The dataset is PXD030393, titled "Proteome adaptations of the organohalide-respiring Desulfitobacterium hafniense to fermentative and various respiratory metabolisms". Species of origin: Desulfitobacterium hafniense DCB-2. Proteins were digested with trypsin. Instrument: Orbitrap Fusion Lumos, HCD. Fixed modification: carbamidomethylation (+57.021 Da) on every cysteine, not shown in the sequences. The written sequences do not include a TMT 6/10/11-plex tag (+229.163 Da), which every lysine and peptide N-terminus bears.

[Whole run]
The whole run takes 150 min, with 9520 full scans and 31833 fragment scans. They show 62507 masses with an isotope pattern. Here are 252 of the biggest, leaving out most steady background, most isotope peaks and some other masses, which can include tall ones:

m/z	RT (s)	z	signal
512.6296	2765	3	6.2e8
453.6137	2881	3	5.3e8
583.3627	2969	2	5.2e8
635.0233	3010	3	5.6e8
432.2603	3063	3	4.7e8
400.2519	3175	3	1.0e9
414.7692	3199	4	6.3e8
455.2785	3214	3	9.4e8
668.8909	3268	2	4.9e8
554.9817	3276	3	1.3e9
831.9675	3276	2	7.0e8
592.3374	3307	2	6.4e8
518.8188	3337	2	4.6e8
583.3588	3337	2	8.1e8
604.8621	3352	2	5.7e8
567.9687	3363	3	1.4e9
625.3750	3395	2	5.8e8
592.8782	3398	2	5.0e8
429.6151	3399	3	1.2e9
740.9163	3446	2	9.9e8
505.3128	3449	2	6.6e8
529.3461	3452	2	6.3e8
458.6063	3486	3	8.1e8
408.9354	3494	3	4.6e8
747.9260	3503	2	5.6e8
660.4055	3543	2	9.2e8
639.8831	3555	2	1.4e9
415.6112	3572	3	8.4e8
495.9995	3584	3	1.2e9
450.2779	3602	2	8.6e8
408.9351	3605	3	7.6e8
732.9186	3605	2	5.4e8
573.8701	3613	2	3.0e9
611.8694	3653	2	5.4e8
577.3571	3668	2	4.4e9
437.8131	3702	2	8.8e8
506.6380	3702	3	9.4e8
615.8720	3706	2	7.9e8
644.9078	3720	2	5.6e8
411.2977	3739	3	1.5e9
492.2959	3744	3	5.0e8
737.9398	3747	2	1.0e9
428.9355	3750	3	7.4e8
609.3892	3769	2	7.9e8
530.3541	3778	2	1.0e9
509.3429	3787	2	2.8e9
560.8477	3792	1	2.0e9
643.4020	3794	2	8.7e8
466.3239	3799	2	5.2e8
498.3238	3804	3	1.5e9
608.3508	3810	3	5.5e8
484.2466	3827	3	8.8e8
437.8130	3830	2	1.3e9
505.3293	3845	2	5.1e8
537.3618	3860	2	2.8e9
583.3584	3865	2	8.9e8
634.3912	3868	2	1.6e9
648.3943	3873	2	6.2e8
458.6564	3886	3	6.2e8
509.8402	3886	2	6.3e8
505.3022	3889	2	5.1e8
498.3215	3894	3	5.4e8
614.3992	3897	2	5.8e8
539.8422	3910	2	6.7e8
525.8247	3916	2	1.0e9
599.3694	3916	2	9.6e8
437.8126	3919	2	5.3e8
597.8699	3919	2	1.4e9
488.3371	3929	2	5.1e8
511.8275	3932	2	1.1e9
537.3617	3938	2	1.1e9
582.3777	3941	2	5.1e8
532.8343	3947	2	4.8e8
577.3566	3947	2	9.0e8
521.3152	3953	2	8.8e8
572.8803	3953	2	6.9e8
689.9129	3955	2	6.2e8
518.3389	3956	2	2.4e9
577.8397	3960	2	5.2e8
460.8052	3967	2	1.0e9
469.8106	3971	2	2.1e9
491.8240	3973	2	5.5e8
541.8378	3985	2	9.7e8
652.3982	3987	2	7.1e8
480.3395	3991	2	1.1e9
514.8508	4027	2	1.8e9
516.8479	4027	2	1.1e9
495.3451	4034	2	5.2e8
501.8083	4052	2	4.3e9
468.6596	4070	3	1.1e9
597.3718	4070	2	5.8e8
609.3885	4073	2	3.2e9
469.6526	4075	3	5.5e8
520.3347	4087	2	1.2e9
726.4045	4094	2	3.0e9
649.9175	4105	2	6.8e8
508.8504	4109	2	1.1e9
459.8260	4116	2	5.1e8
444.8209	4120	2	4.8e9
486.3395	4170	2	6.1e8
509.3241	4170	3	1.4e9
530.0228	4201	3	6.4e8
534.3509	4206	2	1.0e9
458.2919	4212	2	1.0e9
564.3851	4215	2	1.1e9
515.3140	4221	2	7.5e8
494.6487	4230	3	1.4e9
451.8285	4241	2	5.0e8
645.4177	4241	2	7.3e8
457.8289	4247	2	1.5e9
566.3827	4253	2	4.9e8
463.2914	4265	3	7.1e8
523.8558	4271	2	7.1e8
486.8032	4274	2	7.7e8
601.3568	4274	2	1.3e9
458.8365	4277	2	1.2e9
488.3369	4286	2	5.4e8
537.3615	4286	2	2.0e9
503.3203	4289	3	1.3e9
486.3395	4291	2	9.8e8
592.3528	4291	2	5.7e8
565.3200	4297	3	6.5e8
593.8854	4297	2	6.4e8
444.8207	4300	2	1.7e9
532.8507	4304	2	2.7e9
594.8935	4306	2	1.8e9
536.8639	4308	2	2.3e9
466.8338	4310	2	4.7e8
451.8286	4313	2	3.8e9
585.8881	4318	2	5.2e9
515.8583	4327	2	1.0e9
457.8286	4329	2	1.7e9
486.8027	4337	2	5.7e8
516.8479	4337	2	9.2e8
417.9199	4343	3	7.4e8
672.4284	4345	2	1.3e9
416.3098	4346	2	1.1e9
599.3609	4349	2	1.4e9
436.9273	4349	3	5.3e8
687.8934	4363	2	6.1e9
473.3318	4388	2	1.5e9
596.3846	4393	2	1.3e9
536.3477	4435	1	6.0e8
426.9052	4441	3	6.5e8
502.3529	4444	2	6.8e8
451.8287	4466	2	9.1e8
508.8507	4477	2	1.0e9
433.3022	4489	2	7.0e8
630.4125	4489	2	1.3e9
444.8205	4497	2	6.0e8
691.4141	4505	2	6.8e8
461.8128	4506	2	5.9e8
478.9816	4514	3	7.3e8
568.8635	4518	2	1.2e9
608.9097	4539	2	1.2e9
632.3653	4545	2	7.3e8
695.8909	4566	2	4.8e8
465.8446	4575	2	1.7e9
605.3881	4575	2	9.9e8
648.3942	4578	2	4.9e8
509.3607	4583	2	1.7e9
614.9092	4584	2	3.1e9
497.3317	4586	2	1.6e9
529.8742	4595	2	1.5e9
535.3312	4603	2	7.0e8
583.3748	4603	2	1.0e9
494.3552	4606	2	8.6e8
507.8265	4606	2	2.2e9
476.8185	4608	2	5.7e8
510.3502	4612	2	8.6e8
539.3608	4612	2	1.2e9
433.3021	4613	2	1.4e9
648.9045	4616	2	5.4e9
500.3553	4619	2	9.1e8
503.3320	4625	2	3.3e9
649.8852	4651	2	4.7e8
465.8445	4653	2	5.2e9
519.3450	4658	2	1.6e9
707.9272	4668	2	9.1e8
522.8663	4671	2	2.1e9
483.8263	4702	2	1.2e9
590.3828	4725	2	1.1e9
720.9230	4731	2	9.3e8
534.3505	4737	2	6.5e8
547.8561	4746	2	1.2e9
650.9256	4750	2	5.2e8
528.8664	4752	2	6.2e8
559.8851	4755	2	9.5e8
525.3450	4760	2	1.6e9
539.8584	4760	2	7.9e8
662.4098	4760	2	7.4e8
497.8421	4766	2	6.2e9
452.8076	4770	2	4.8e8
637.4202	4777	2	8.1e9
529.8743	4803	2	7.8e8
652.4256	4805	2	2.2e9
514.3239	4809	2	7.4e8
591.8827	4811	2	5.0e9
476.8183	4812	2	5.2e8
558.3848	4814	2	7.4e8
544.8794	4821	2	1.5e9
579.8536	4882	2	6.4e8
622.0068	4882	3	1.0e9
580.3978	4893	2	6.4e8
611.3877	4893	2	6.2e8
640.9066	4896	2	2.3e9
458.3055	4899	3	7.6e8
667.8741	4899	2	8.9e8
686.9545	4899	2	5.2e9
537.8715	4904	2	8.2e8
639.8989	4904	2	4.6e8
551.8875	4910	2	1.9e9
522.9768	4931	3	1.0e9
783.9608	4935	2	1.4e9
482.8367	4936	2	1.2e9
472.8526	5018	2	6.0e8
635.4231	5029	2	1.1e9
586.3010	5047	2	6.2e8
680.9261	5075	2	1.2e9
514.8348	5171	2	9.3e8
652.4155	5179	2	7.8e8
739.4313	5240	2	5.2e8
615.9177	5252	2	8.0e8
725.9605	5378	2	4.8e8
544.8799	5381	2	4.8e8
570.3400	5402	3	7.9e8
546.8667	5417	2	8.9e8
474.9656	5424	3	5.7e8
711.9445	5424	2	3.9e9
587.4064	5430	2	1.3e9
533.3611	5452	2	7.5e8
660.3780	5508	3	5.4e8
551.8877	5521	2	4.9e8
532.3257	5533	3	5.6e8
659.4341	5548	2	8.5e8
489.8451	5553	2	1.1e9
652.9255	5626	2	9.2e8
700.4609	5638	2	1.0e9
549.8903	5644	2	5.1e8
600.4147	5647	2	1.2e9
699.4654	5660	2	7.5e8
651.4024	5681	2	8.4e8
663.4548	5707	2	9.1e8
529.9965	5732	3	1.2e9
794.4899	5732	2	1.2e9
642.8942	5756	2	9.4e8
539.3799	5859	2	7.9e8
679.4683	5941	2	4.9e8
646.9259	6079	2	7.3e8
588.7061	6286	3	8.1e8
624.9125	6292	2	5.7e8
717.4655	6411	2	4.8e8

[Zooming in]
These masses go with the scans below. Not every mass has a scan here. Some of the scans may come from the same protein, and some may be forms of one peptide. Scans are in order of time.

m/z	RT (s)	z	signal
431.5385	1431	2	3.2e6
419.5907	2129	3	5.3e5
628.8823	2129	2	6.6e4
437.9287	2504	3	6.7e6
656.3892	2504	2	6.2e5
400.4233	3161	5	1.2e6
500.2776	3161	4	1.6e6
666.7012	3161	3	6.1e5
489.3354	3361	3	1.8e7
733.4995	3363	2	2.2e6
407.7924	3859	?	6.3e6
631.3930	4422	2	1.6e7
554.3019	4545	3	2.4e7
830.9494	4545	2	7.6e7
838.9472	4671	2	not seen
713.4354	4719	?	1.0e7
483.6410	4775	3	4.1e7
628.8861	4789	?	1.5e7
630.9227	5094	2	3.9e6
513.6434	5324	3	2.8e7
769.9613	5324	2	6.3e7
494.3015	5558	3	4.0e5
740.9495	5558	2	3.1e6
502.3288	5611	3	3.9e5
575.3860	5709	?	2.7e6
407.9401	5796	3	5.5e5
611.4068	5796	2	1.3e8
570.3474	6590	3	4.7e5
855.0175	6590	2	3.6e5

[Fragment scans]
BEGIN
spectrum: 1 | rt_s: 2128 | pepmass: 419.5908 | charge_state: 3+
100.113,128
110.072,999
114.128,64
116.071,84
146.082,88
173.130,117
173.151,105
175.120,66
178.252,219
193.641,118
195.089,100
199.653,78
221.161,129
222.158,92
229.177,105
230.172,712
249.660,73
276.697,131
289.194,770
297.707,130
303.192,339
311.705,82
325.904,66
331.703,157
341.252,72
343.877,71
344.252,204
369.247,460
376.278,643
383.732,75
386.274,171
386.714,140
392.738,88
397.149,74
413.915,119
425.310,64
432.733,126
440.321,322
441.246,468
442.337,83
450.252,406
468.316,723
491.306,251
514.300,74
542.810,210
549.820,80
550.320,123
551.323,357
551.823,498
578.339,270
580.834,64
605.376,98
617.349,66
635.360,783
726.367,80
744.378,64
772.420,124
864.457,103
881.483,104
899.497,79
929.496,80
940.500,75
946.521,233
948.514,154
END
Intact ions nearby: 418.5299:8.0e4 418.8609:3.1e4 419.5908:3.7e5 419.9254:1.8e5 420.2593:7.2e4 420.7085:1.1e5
Candidate: RVHGSDK - 99%
Source protein: Glycolate oxidase iron-sulfur subunit (Dhaf_4517, B8FWM0)
Assignments: {"Imm-H": 110.07, "y4": 635.36, "b2-NH3": 468.32, "cleaved tag": 230.17, "y1": 376.28, "b6++": 441.25, "b3-NH3++": 303.19, "y3": 578.34, "y2": 491.31, "b1": 386.27, "b4-NH3++": 331.70, "y5++": 386.71, "b6-NH3++": 432.73, "y5": 772.42, "precursor-NH3+++": 413.92, "b1++": 193.64, "b6": 881.48, "b6-NH3": 864.46, "internal-HG": 195.09, "b3-NH3": 605.38, "b3++": 311.71, "b5++": 383.73, "internal-HGSD": 397.15, "y4-H2O": 617.35}

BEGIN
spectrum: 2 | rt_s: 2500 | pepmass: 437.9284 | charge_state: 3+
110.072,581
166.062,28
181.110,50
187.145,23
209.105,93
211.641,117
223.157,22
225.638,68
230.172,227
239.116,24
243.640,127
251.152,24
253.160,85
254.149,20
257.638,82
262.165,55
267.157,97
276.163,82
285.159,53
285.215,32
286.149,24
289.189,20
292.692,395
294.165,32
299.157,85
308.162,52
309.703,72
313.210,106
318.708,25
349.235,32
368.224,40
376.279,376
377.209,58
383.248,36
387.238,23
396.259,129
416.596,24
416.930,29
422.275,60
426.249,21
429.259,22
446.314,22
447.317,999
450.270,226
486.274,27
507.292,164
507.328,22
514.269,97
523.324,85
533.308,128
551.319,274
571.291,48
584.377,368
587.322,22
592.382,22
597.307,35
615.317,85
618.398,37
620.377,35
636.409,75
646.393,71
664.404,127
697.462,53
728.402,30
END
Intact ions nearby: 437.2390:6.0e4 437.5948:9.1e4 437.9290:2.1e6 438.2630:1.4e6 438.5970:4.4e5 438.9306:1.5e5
Candidate: M[Oxidation]HTIHAK - 99%
Source protein: Methyl-accepting chemotaxis sensory transducer (Dhaf_4430, B8FVN3)
Assignments: {"y2": 447.32, "Imm-H": 110.07, "y3++": 292.69, "y1": 376.28, "y3": 584.38, "b3-CH4SO": 551.32, "cleaved tag": 230.17, "b2-CH4SO": 450.27, "b4-CH4SO": 664.40, "b2": 514.27, "internal-HA": 209.11, "b3-H2O++": 299.16, "b3": 615.32, "b2++": 257.64, "b1": 377.21, "y4": 697.46, "b3++": 308.16, "internal-HA-CO": 181.11, "b3-H2O": 597.31, "y4++": 349.24, "b4": 728.40, "precursor-CH4SO+++ 13C": 416.93, "a2": 486.27, "precursor-CH4SO+++": 416.60, "internal-IH": 251.15, "internal-HT": 239.12, "a3": 587.32, "internal-IH-CO": 223.16}

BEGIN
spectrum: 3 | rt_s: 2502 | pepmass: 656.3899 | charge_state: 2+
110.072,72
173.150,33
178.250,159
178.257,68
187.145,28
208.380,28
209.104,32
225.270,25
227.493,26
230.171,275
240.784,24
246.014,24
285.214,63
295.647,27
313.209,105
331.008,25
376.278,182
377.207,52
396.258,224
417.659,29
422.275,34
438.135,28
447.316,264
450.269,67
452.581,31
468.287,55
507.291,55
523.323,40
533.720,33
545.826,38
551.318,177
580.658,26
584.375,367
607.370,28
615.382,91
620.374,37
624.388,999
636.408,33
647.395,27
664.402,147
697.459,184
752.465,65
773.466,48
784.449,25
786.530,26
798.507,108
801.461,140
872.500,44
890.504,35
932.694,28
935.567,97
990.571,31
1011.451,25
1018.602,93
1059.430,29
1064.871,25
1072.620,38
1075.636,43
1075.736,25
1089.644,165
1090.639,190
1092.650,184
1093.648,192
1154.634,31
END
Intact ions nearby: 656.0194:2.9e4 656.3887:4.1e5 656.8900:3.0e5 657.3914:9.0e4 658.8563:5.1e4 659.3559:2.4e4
The same neutral mass as scan 2, at another charge and at about the same time. Shared peaks include scan 2's b1, y1, y2, y3 and y4.
Candidate: M[Oxidation]HTIHAK - 99%
Source protein: Methyl-accepting chemotaxis sensory transducer (Dhaf_4430, B8FVN3)
Assignments: {"precursor-CH4SO++": 624.39, "y3": 584.38, "cleaved tag": 230.17, "y2": 447.32, "y4": 697.46, "y1": 376.28, "b3-CH4SO": 551.32, "b4-CH4SO": 664.40, "b5-CH4SO": 801.46, "y5": 798.51, "y6": 935.57, "Imm-H": 110.07, "b2-CH4SO": 450.27, "y6++": 468.29, "b1": 377.21, "b6-CH4SO": 872.50}

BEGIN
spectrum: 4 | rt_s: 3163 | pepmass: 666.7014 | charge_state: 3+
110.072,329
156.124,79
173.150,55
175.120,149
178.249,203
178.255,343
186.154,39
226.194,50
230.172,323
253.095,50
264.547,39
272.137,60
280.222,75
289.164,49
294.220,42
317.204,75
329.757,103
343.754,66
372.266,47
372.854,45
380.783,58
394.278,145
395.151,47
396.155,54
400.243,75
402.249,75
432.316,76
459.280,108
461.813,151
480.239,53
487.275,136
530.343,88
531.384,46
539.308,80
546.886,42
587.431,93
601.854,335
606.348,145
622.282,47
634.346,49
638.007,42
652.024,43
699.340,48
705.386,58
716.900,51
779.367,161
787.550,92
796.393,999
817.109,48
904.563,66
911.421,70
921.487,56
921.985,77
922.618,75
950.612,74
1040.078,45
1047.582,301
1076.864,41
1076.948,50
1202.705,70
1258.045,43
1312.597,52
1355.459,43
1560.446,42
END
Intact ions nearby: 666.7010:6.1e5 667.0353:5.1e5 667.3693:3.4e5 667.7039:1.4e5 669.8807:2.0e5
Candidate: KVTYHDPCHLNR - 99%
Source protein: Glycolate oxidase iron-sulfur subunit (Dhaf_4517, B8FWM0)
Assignments: {"y6": 796.39, "b6++": 601.85, "Imm-H": 110.07, "cleaved tag": 230.17, "y6-NH3": 779.37, "y1": 175.12, "b3++": 394.28, "b1": 587.43, "b3": 787.55, "y4": 539.31, "y3": 402.25, "a4": 922.62, "b4": 950.61, "b6": 1202.71, "y7": 911.42, "b2++": 343.75, "y2-NH3": 272.14, "y10": 1312.60, "internal-HD": 253.10, "y2": 289.16, "y5": 699.34, "internal-PCHLN": 622.28, "internal-PCH": 395.15, "b1++": 294.22}

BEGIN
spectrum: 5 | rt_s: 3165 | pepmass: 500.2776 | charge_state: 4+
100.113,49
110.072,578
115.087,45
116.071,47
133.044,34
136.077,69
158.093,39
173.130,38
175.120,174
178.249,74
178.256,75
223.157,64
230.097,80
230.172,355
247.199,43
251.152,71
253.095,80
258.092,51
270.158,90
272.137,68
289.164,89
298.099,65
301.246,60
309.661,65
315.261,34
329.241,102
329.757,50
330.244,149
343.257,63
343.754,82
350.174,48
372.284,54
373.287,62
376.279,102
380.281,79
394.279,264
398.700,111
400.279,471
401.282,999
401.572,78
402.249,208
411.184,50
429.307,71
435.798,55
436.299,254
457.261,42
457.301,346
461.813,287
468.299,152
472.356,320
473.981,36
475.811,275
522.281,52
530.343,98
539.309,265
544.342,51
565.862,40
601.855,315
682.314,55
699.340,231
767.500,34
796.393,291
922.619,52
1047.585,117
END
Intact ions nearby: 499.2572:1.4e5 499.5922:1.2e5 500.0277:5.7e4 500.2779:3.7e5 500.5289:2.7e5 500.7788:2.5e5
The same neutral mass as scan 4, at another charge and at about the same time. Recurring here: that scan's b3++, b6++, y1, y2, y3, y4, y5 and y6.
Candidate: KVTYHDPCHLNR - 99%
Source protein: Glycolate oxidase iron-sulfur subunit (Dhaf_4517, B8FWM0)
Assignments: {"Imm-H": 110.07, "cleaved tag": 230.17, "b6++": 601.86, "y6": 796.39, "b4++": 475.81, "y4": 539.31, "b3++": 394.28, "y5": 699.34, "y3": 402.25, "y1": 175.12, "y6++": 398.70, "y4++": 270.16, "y2": 289.16, "b2++": 343.75, "b6+++": 401.57, "Imm-Y": 136.08, "y2-NH3": 272.14, "y5-NH3": 682.31, "y4-NH3": 522.28, "b5++": 544.34, "internal-CHL": 411.18, "y5++": 350.17, "y1-NH3": 158.09, "Imm-C(cam)": 133.04}

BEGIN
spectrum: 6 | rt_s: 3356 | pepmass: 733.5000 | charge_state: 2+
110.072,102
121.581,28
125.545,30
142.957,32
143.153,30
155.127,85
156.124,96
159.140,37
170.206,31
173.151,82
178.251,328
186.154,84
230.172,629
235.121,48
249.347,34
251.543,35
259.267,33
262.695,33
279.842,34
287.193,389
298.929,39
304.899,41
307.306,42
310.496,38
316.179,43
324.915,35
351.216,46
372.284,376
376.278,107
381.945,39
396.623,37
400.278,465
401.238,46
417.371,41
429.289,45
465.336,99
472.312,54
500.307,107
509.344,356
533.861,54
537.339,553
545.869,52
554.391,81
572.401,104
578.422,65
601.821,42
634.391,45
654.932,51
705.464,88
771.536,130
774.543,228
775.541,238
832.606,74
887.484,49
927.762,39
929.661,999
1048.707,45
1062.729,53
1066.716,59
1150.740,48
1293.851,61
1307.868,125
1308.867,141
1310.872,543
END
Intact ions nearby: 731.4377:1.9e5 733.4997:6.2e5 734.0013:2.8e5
Candidate: GLHPVKK - 90%
Source protein: Glycolate oxidase iron-sulfur subunit (Dhaf_4517, B8FWM0)
Assignments: {"y4": 929.66, "cleaved tag": 230.17, "b3": 537.34, "b2": 400.28, "b1": 287.19, "a2": 372.28, "a3": 509.34, "y1": 376.28, "Imm-H": 110.07, "y4++": 465.34, "internal-PVK": 554.39, "y3": 832.61, "y5": 1066.72, "y5++": 533.86, "b6++": 545.87, "internal-HP": 235.12, "b4": 634.39}

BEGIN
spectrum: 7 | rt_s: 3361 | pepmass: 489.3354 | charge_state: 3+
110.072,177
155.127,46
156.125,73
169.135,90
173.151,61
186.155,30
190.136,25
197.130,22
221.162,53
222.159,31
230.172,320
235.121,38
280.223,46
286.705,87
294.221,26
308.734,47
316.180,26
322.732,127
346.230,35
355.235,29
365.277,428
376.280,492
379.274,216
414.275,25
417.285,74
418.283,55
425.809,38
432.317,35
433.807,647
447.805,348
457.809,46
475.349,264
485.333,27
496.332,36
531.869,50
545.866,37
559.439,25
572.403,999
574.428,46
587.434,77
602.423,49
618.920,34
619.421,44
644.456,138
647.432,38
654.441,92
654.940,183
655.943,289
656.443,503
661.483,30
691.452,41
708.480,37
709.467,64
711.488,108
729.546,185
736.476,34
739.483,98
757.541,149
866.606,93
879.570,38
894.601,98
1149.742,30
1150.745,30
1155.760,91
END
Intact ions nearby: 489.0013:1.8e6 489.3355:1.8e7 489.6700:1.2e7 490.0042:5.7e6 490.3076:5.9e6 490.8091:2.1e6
Candidate: KGLHPVK - 99%
Source protein: Glycolate oxidase iron-sulfur subunit (Dhaf_4517, B8FWM0)
Assignments: {"y3": 572.40, "y1": 376.28, "b4++": 447.81, "cleaved tag": 230.17, "y2": 475.35, "b3++": 379.27, "a3": 729.55, "Imm-H": 110.07, "b3": 757.54, "b2": 644.46, "b2++": 322.73, "b4": 894.60, "a4": 866.61, "internal-PV-CO": 169.14, "y3++": 286.71, "b1": 587.43, "y4": 709.47, "y4-H2O": 691.45, "y6": 879.57, "internal-HP": 235.12, "b6++": 545.87, "b5++": 496.33, "y4++": 355.24, "b1++": 294.22, "a1": 559.44, "internal-PV": 197.13}

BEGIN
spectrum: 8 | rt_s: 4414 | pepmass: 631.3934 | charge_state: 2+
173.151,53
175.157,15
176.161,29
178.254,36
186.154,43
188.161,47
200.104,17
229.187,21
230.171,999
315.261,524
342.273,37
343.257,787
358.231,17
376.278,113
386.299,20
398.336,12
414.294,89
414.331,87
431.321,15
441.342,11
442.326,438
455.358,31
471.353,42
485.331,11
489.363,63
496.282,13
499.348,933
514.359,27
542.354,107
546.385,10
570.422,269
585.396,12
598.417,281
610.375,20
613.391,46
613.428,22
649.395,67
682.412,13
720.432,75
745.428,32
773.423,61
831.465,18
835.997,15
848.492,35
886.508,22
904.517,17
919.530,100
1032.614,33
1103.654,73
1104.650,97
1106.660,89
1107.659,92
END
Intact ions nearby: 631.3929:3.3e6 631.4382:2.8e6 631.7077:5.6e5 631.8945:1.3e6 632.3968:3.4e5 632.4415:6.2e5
Candidate: LAQACLK - 99%
Source protein: Methyl-accepting chemotaxis sensory transducer (Dhaf_4430, B8FVN3)
Assignments: {"cleaved tag": 230.17, "b1": 343.26, "a1": 315.26, "y1": 376.28, "b3": 542.35, "y6": 919.53, "b2": 414.29, "y4": 720.43, "y3": 649.40, "y2": 489.36, "b5": 773.42, "b4": 613.39, "y2-H2O": 471.35, "y5": 848.49, "a5": 745.43, "a3": 514.36, "b6": 886.51, "a2": 386.30, "y5-NH3": 831.47, "a4": 585.40}

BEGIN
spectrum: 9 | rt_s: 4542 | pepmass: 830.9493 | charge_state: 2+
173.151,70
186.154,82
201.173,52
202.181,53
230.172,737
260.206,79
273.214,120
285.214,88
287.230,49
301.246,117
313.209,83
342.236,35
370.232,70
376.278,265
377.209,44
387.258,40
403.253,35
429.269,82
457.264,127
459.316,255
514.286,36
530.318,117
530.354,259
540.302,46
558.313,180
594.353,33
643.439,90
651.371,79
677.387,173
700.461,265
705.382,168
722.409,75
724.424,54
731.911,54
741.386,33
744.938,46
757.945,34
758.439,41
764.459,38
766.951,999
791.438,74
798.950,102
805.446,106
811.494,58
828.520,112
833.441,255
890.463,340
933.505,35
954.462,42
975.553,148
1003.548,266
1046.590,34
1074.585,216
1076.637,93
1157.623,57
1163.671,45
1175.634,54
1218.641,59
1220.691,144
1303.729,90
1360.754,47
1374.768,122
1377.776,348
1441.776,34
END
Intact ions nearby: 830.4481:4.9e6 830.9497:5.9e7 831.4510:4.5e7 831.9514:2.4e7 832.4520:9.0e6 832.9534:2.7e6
Candidate: M[Oxidation]GSTFQGLAM[Oxidation]K - 90%
Source protein: Glycolate oxidase iron-sulfur subunit (Dhaf_4517, B8FWM0)
Assignments: {"cleaved tag": 230.17, "b7-CH4SO": 890.46, "b8-CH4SO": 1003.55, "y1": 376.28, "y5-CH4SO": 700.46, "y3-CH4SO": 530.35, "y2-CH4SO": 459.32, "b6-CH4SO": 833.44, "b9-CH4SO": 1074.59, "b4-CH4SO": 558.31, "b5-CH4SO": 705.38, "y10-CH4SO": 1220.69, "b3-CH4SO": 457.26, "y6-CH4SO": 828.52, "precursor-CH4SO++": 798.95, "y8-CH4SO": 1076.64, "y4-CH4SO": 643.44, "b2-CH4SO": 370.23, "y9-CH4SO": 1163.67, "b1": 377.21, "b7": 954.46, "y5": 764.46, "y3": 594.35}

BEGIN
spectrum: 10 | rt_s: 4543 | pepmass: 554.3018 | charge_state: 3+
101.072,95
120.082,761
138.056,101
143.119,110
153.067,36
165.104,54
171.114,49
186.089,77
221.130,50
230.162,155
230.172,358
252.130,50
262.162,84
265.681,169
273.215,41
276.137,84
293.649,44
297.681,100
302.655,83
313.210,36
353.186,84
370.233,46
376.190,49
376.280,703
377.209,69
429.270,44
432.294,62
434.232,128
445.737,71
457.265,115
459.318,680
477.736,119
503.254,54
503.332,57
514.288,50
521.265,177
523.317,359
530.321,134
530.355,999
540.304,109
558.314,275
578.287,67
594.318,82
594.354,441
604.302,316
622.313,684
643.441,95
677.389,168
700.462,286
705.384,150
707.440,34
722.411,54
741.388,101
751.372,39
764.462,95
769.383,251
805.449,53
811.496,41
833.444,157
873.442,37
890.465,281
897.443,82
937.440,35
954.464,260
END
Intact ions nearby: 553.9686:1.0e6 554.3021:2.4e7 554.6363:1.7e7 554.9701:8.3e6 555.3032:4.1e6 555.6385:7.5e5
The same neutral mass as scan 9, in a different charge state and at about the same time. Shared peaks include scan 9's b1, b7, y1, y3 and y5.
Candidate: M[Oxidation]GSTFQGLAM[Oxidation]K - 99%
Source protein: Glycolate oxidase iron-sulfur subunit (Dhaf_4517, B8FWM0)
Assignments: {"y3-CH4SO": 530.36, "Imm-F": 120.08, "y1": 376.28, "b4": 622.31, "y2-CH4SO": 459.32, "y3": 594.35, "y2": 523.32, "cleaved tag": 230.17, "b4-H2O": 604.30, "y5-CH4SO": 700.46, "b7-CH4SO": 890.47, "b4-CH4SO": 558.31, "b7": 954.46, "b5": 769.38, "b3": 521.27, "y3-CH4SO++": 265.68, "b6-CH4SO": 833.44, "y2-CH4SO++": 230.16, "b5-CH4SO": 705.38, "b2": 434.23, "b3-CH4SO": 457.27, "internal-GL-CO": 143.12, "a5": 741.39, "y3++": 297.68, "Imm-Q": 101.07, "y4-CH4SO": 643.44, "y5": 764.46, "internal-FQ": 276.14, "y2++": 262.16, "b6": 897.44, "a4": 594.32, "internal-QG": 186.09, "b1": 377.21, "b3-H2O": 503.25, "internal-GL": 171.11, "b2-CH4SO": 370.23, "b5-H2O": 751.37, "b7-NH3": 937.44, "y4": 707.44}

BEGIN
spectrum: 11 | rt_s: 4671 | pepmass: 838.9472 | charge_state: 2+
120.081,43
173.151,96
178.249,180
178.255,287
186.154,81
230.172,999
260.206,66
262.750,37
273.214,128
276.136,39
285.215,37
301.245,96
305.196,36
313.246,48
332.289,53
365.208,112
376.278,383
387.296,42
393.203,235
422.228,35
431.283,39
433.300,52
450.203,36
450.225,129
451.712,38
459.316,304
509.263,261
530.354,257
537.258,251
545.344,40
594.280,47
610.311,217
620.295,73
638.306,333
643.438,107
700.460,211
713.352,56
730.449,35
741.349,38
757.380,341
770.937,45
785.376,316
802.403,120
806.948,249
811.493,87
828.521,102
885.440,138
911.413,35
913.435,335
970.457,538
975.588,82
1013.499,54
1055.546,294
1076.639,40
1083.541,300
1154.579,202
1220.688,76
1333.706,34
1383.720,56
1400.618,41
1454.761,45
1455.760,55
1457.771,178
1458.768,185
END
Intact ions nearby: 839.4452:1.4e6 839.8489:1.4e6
Relative to scan 9, this peptide measures about 16.00 Da heavier. Recurring here: scan 9's y1. Shifted by that mass: scan 9's b1 to 393.20, b7 to 970.46.
Candidate: M[Dioxidation]GSTFQGLAM[Oxidation]K - 90%
Source protein: Glycolate oxidase iron-sulfur subunit (Dhaf_4517, B8FWM0)
Assignments: {"cleaved tag": 230.17, "b7": 970.46, "y1": 376.28, "a5": 757.38, "b6": 913.44, "b4": 638.31, "b5": 785.38, "y2-CH4SO": 459.32, "b8": 1083.54, "a8": 1055.55, "a3": 509.26, "y3-CH4SO": 530.35, "b3": 537.26, "precursor-CH4SO++": 806.95, "b1": 393.20, "a4": 610.31, "y5-CH4SO": 700.46, "b9": 1154.58, "a6": 885.44, "b2": 450.23, "a1": 365.21, "y4-CH4SO": 643.44, "y6-CH4SO": 828.52, "y7-CH4SO": 975.59, "y10-CH4SO": 1220.69, "b4-H2O": 620.30, "Imm-F": 120.08, "y8-CH4SO": 1076.64, "a2": 422.23}

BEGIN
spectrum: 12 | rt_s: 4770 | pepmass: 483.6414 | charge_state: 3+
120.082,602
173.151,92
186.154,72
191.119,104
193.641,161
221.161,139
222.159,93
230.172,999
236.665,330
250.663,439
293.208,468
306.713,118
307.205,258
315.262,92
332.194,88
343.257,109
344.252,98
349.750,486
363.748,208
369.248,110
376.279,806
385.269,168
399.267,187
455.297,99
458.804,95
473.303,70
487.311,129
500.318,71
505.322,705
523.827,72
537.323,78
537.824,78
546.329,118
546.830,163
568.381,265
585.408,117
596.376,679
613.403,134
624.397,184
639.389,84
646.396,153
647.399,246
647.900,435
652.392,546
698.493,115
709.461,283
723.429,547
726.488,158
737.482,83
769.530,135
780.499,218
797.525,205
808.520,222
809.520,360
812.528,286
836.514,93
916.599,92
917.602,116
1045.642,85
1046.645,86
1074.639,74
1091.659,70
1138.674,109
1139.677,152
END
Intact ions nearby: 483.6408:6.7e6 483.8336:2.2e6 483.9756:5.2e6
Candidate: RNLLAFEK - 99%
Source protein: Glycolate oxidase iron-sulfur subunit (Dhaf_4517, B8FWM0)
Assignments: {"cleaved tag": 230.17, "y1": 376.28, "y2": 505.32, "b3-NH3": 596.38, "Imm-F": 120.08, "y4": 723.43, "y3": 652.39, "b2++": 250.66, "b4-NH3": 709.46, "b3++": 307.21, "b5-NH3": 780.50, "b4++": 363.75, "b5": 797.53, "b5++": 399.27, "b1++": 193.64, "b4": 726.49, "a5": 769.53, "b3": 613.40, "y2-H2O": 487.31, "a3": 585.41, "a4": 698.49, "y5": 836.51, "y7-H2O 13C": 1046.65, "y7-H2O": 1045.64, "b7++ 13C": 537.82, "b7++": 537.32, "b2": 500.32}

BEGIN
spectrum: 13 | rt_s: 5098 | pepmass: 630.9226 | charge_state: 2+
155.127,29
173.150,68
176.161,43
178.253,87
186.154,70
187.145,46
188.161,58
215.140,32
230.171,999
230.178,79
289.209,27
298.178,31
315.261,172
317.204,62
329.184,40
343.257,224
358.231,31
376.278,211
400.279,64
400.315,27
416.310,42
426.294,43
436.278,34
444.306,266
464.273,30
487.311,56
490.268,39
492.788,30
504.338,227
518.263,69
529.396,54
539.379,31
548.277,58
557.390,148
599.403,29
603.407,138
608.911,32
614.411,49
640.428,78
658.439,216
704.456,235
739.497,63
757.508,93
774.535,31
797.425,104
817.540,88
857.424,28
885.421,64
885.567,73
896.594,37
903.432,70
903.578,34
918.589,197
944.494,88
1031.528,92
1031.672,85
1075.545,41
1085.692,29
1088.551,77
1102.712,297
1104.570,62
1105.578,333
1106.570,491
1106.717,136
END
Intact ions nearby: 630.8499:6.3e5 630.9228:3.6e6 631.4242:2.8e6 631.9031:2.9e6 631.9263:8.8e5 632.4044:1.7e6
Candidate: LTITVQK - 99%
Source protein: Heat shock protein Hsp20 (Dhaf_1695, B8FPS7)
Assignments: {"cleaved tag": 230.17, "b2": 444.31, "y4": 704.46, "y2": 504.34, "b1": 343.26, "b4": 658.44, "y1": 376.28, "y6": 918.59, "a1": 315.26, "b3": 557.39, "y3": 603.41, "b5": 757.51, "y5": 817.54, "b4-H2O": 640.43, "b6": 885.57, "b5-H2O": 739.50, "y2-NH3": 487.31, "a3": 529.40, "b2-H2O": 426.29, "a2": 416.31, "internal-TVQ": 329.18, "b3-H2O": 539.38}

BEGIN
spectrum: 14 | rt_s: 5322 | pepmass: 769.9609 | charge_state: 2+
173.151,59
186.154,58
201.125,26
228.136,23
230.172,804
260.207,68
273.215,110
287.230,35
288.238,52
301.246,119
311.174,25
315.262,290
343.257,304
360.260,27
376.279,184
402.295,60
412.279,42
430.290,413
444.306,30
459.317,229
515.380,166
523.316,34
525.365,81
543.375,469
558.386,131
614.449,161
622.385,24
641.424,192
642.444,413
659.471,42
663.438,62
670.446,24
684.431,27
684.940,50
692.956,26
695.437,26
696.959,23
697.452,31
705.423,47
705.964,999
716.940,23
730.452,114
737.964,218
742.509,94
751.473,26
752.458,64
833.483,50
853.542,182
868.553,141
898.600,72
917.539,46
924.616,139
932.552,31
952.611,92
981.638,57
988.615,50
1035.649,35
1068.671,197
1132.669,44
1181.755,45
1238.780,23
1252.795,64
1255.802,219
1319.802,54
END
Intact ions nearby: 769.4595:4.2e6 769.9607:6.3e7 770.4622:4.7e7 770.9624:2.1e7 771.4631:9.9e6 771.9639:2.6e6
Candidate: ISLVQM[Oxidation]VM[Oxidation]K - 99%
Source protein: Glycolate oxidase iron-sulfur subunit (Dhaf_4517, B8FWM0)
Assignments: {"cleaved tag": 230.17, "b3": 543.38, "b4": 642.44, "b2": 430.29, "b1": 343.26, "a1": 315.26, "y2-CH4SO": 459.32, "precursor-CH4SO++": 737.96, "y1": 376.28, "b6-CH4SO": 853.54, "a3": 515.38, "a4": 614.45, "y3-CH4SO": 558.39, "b7-CH4SO": 952.61, "b3-H2O": 525.37, "a2": 402.30, "y5-CH4SO": 833.48, "y4-CH4SO": 705.42, "b6": 917.54, "y8-CH4SO": 1132.67, "b2-H2O": 412.28, "y2": 523.32, "y6-CH4SO": 932.55, "y3": 622.39}

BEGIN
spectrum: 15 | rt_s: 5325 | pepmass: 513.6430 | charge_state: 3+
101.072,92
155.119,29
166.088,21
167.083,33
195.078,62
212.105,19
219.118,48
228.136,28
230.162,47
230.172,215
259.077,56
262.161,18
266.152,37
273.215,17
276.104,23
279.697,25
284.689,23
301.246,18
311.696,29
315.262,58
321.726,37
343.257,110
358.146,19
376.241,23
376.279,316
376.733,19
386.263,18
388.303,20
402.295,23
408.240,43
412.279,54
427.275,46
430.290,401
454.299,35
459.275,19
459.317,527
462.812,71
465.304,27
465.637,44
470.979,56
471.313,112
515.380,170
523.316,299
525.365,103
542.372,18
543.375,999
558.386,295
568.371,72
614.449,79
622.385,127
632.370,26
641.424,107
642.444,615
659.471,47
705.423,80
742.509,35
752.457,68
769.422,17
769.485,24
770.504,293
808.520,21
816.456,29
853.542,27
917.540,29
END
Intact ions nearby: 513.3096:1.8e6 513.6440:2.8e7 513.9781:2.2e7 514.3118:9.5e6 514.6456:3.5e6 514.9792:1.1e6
Same neutral mass as scan 14, at another charge and at about the same time. Shared peaks include that scan's b1, b2, b3, b4, b6, y1, y2 and y3.
Candidate: ISLVQM[Oxidation]VM[Oxidation]K - 99%
Source protein: Glycolate oxidase iron-sulfur subunit (Dhaf_4517, B8FWM0)
Assignments: {"b3": 543.38, "b4": 642.44, "y2-CH4SO": 459.32, "b2": 430.29, "y1": 376.28, "y2": 523.32, "y3-CH4SO": 558.39, "b5": 770.50, "cleaved tag": 230.17, "a3": 515.38, "y3": 622.39, "b1": 343.26, "b3-H2O": 525.37, "Imm-Q": 101.07, "y4-CH4SO": 705.42, "a4": 614.45, "a1": 315.26, "b2-H2O": 412.28, "y2-CH4SO++": 230.16, "a5": 742.51, "y3++": 311.70, "b6": 917.54, "internal-VQ": 228.14, "b6-CH4SO": 853.54, "y3-CH4SO++": 279.70, "internal-QM[Oxidation]": 276.10, "a2": 402.30, "y2++": 262.16, "y4": 769.42}

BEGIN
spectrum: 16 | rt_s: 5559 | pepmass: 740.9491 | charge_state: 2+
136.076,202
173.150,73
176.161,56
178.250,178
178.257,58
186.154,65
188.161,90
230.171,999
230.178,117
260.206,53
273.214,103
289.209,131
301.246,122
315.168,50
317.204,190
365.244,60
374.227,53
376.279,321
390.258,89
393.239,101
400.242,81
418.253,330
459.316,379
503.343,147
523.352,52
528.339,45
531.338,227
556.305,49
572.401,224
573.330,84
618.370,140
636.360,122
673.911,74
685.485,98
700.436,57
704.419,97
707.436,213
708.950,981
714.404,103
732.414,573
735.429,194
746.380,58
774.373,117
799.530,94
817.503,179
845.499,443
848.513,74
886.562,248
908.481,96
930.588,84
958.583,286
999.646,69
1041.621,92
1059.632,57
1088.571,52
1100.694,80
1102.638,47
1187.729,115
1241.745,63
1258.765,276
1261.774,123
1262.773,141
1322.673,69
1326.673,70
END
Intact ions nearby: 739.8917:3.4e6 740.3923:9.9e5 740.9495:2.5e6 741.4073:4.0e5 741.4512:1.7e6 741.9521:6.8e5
Candidate: STISNLLM[Oxidation]K - 99%
Source protein: ABC transporter related (Dhaf_2848, B8FXF2)
Assignments: {"cleaved tag": 230.17, "precursor-CH4SO++": 708.95, "b5": 732.41, "b6": 845.50, "y2-CH4SO": 459.32, "b2": 418.25, "y1": 376.28, "b7": 958.58, "y6-CH4SO": 886.56, "b3": 531.34, "y3-CH4SO": 572.40, "b1": 317.20, "a6": 817.50, "a3": 503.34, "b4": 618.37, "a1": 289.21, "b5-H2O": 714.40, "y4-CH4SO": 685.49, "a5": 704.42, "y5-CH4SO": 799.53, "b8-CH4SO": 1041.62, "a2": 390.26, "a7": 930.59, "b2-H2O": 400.24, "y8-CH4SO": 1100.69, "y7-CH4SO": 999.65, "internal-ISN": 315.17}

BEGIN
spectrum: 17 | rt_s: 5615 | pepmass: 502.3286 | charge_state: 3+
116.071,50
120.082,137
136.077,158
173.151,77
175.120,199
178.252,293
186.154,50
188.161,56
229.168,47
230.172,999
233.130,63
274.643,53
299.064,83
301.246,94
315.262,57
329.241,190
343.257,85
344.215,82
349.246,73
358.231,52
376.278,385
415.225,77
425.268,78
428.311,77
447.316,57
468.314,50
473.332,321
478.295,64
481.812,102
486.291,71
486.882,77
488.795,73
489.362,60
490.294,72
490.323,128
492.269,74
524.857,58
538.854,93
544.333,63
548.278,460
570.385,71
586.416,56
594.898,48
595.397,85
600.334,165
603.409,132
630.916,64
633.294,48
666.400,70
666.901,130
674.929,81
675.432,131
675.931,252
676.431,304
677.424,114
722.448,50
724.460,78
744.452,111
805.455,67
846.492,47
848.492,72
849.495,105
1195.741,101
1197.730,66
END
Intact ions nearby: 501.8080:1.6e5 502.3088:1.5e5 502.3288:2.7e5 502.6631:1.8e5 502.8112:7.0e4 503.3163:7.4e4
Candidate: FDKIILAAR - 60%
Source protein: Glycolate oxidase iron-sulfur subunit (Dhaf_4517, B8FWM0), if the peptide is right
Assignments: {"cleaved tag": 230.17, "y1": 175.12, "Imm-F": 120.08, "b4++": 481.81, "b3++": 425.27, "b2": 492.27, "a1": 349.25, "b6++": 594.90}

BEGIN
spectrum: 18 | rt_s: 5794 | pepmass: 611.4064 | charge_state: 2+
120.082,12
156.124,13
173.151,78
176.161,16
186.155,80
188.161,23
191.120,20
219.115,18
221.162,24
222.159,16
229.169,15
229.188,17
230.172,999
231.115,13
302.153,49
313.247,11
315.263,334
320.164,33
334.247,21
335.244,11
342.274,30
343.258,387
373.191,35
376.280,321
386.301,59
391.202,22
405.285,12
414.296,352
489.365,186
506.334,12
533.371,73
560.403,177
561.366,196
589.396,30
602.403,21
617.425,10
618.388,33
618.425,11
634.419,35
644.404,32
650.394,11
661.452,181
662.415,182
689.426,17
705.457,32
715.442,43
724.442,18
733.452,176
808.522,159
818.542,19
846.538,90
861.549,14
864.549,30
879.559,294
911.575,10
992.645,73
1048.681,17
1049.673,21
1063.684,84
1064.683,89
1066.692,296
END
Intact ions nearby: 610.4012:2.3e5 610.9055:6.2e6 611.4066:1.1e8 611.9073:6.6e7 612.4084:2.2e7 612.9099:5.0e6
Candidate: IAFTALK - 75% / LAFTALK - 25%
Leucine and isoleucine cannot be told apart here.
Source protein: Glycolate oxidase iron-sulfur subunit (Dhaf_4517, B8FWM0)
Assignments (first sequence): {"cleaved tag": 230.17, "b1": 343.26, "b2": 414.30, "a1": 315.26, "y1": 376.28, "y6": 879.56, "b3": 561.37, "y2": 489.37, "b4": 662.42, "y4": 661.45, "y3": 560.40, "b5": 733.45, "y5": 808.52, "b6": 846.54, "a3": 533.37, "a2": 386.30, "internal-AFT-H2O": 302.15, "b5-H2O": 715.44, "a4": 634.42, "internal-AFT": 320.16, "a5": 705.46, "b4-H2O": 644.40, "internal-AFTA": 391.20, "precursor-H2O++": 602.40, "internal-AF-CO": 191.12, "a6": 818.54, "internal-AF": 219.12, "y6-H2O": 861.55, "Imm-F": 120.08}

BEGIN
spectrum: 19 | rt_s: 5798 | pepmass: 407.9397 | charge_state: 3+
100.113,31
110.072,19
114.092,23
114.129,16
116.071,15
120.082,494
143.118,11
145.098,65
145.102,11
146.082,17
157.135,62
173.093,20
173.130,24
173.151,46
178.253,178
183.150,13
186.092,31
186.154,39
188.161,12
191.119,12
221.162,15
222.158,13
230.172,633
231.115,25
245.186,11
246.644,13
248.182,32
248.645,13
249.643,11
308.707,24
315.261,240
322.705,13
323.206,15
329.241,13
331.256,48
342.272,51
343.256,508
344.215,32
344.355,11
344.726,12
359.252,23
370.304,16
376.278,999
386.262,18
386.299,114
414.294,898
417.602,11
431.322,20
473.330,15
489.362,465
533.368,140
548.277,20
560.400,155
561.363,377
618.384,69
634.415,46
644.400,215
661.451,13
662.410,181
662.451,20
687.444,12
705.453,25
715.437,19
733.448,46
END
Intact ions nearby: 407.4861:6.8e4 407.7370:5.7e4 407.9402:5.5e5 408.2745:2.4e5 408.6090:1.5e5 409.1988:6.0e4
Candidate: IAFTALK - 70% / LAFTALK - 25%
Leucine and isoleucine cannot be told apart here.
Source protein: Glycolate oxidase iron-sulfur subunit (Dhaf_4517, B8FWM0)
Assignments (first sequence): {"y1": 376.28, "b2": 414.29, "cleaved tag": 230.17, "b1": 343.26, "Imm-F": 120.08, "y2": 489.36, "b3": 561.36, "a1": 315.26, "b4-H2O": 644.40, "b4": 662.41, "y3": 560.40, "a3": 533.37, "a2": 386.30, "internal-TA-CO": 145.10, "b5": 733.45, "a4": 634.42, "a5": 705.45, "y1-NH3": 359.25, "internal-TA": 173.09, "b5-H2O": 715.44, "y4": 661.45, "y2++": 245.19}

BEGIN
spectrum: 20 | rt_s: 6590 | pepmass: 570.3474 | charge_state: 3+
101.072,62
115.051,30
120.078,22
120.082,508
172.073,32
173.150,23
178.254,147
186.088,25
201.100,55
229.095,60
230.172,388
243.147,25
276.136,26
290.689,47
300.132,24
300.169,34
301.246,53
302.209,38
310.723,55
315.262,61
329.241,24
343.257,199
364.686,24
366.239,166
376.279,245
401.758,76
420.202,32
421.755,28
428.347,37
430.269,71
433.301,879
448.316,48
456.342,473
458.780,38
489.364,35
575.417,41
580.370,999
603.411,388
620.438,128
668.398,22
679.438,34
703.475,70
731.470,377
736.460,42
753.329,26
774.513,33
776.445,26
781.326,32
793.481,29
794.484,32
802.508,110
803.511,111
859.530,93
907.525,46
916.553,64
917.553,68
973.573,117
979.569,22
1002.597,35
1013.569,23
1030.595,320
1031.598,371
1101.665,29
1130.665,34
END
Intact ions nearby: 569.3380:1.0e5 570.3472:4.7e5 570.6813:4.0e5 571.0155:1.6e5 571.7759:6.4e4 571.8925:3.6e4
Candidate: LLFQAGGGGVFGK - 99%
Source protein: TIGR00375 family protein (Dhaf_3463, B8FQ20)
Assignments: {"y3": 580.37, "y2": 433.30, "Imm-F": 120.08, "b2": 456.34, "b3": 603.41, "cleaved tag": 230.17, "b4": 731.47, "b9 13C": 1031.60, "b9": 1030.60, "y1": 376.28, "b1": 343.26, "b8": 973.57, "b5 13C": 803.51, "b5": 802.51, "b6": 859.53, "a4": 703.48, "b7 13C": 917.55, "b7": 916.55, "Imm-Q": 101.07, "a1": 315.26, "internal-GGGG": 229.10, "y3++": 290.69, "y8": 907.53, "y5": 736.46, "a3": 575.42, "a2": 428.35, "a9": 1002.60, "y4": 679.44, "a5": 774.51, "internal-GGG": 172.07, "internal-GG": 115.05, "y6": 793.48, "internal-FQ": 276.14, "internal-AGG": 186.09, "b9-NH3": 1013.57}

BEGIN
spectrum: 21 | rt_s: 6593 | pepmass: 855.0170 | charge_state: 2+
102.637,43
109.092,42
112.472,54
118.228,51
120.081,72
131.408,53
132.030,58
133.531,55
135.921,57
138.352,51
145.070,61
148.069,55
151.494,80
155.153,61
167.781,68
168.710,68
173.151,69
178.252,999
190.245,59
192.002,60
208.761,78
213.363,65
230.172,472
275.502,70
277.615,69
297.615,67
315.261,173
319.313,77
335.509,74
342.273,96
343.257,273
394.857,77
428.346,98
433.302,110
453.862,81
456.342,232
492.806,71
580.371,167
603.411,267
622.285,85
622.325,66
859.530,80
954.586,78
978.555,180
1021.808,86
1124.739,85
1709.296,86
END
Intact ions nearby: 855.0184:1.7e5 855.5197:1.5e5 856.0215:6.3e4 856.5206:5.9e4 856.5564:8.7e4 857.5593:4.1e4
Same neutral mass as scan 20, at another charge and at about the same time. The peaks in common include scan 20's b1, b2, b3, b6, y2 and y3.
Candidate: LLFQAGGGGVFGK - 99%
Source protein: TIGR00375 family protein (Dhaf_3463, B8FQ20)
Assignments: {"cleaved tag": 230.17, "b1": 343.26, "b3": 603.41, "b2": 456.34, "y9": 978.56, "a1": 315.26, "y3": 580.37, "y2": 433.30, "a2": 428.35, "b6": 859.53, "Imm-F": 120.08}

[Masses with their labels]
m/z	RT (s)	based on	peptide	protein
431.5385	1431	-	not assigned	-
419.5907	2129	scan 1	RVHGSDK	Glycolate oxidase iron-sulfur subunit (B8FWM0)
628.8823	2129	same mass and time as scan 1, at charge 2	RVHGSDK	Glycolate oxidase iron-sulfur subunit (B8FWM0)
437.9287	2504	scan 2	M[Oxidation]HTIHAK	Methyl-accepting chemotaxis sensory transducer (B8FVN3)
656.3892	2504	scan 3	M[Oxidation]HTIHAK	Methyl-accepting chemotaxis sensory transducer (B8FVN3)
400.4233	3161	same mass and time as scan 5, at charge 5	KVTYHDPCHLNR	Glycolate oxidase iron-sulfur subunit (B8FWM0)
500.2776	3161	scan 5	KVTYHDPCHLNR	Glycolate oxidase iron-sulfur subunit (B8FWM0)
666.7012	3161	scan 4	KVTYHDPCHLNR	Glycolate oxidase iron-sulfur subunit (B8FWM0)
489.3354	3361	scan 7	KGLHPVK	Glycolate oxidase iron-sulfur subunit (B8FWM0)
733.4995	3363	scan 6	GLHPVKK	Glycolate oxidase iron-sulfur subunit (B8FWM0)
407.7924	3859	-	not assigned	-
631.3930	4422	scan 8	LAQACLK	Methyl-accepting chemotaxis sensory transducer (B8FVN3)
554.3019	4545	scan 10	M[Oxidation]GSTFQGLAM[Oxidation]K	Glycolate oxidase iron-sulfur subunit (B8FWM0)
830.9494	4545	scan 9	M[Oxidation]GSTFQGLAM[Oxidation]K	Glycolate oxidase iron-sulfur subunit (B8FWM0)
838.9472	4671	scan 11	M[Dioxidation]GSTFQGLAM[Oxidation]K	Glycolate oxidase iron-sulfur subunit (B8FWM0)
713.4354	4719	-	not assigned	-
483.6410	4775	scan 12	RNLLAFEK	Glycolate oxidase iron-sulfur subunit (B8FWM0)
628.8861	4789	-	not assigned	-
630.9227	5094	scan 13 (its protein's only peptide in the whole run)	LTITVQK	Heat shock protein Hsp20 (B8FPS7) (rests on one peptide)
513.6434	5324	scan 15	ISLVQM[Oxidation]VM[Oxidation]K	Glycolate oxidase iron-sulfur subunit (B8FWM0)
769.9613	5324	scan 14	ISLVQM[Oxidation]VM[Oxidation]K	Glycolate oxidase iron-sulfur subunit (B8FWM0)
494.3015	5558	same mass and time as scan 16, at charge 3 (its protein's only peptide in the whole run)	STISNLLM[Oxidation]K	ABC transporter related (B8FXF2) (rests on one peptide)
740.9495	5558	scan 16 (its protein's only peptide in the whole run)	STISNLLM[Oxidation]K	ABC transporter related (B8FXF2) (rests on one peptide)
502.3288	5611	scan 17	FDKIILAAR (uncertain)	Glycolate oxidase iron-sulfur subunit (B8FWM0), if the peptide is right
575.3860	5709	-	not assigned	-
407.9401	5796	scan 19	IAFTALK (I or L uncertain)	Glycolate oxidase iron-sulfur subunit (B8FWM0)
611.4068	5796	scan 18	IAFTALK (I or L uncertain)	Glycolate oxidase iron-sulfur subunit (B8FWM0)
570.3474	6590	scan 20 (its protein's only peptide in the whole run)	LLFQAGGGGVFGK	TIGR00375 family protein (B8FQ20) (rests on one peptide)
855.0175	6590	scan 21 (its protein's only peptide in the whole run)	LLFQAGGGGVFGK	TIGR00375 family protein (B8FQ20) (rests on one peptide)

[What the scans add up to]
- Scans 1, 4, 5, 6, 7, 9, 10, 11, 12, 14, 15, 18 and 19: 8 peptides of Glycolate oxidase iron-sulfur subunit (Dhaf_4517, B8FWM0). These scans cover residues 44-52, 99-113, 124-141, 240-247 and 313-324 of its 434 residues. Scan 17 may belong here too.
- Scans 2, 3 and 8: 2 peptides of Methyl-accepting chemotaxis sensory transducer (Dhaf_4430, B8FVN3). These scans cover residues 308-314 and 609-615 of its 641 residues.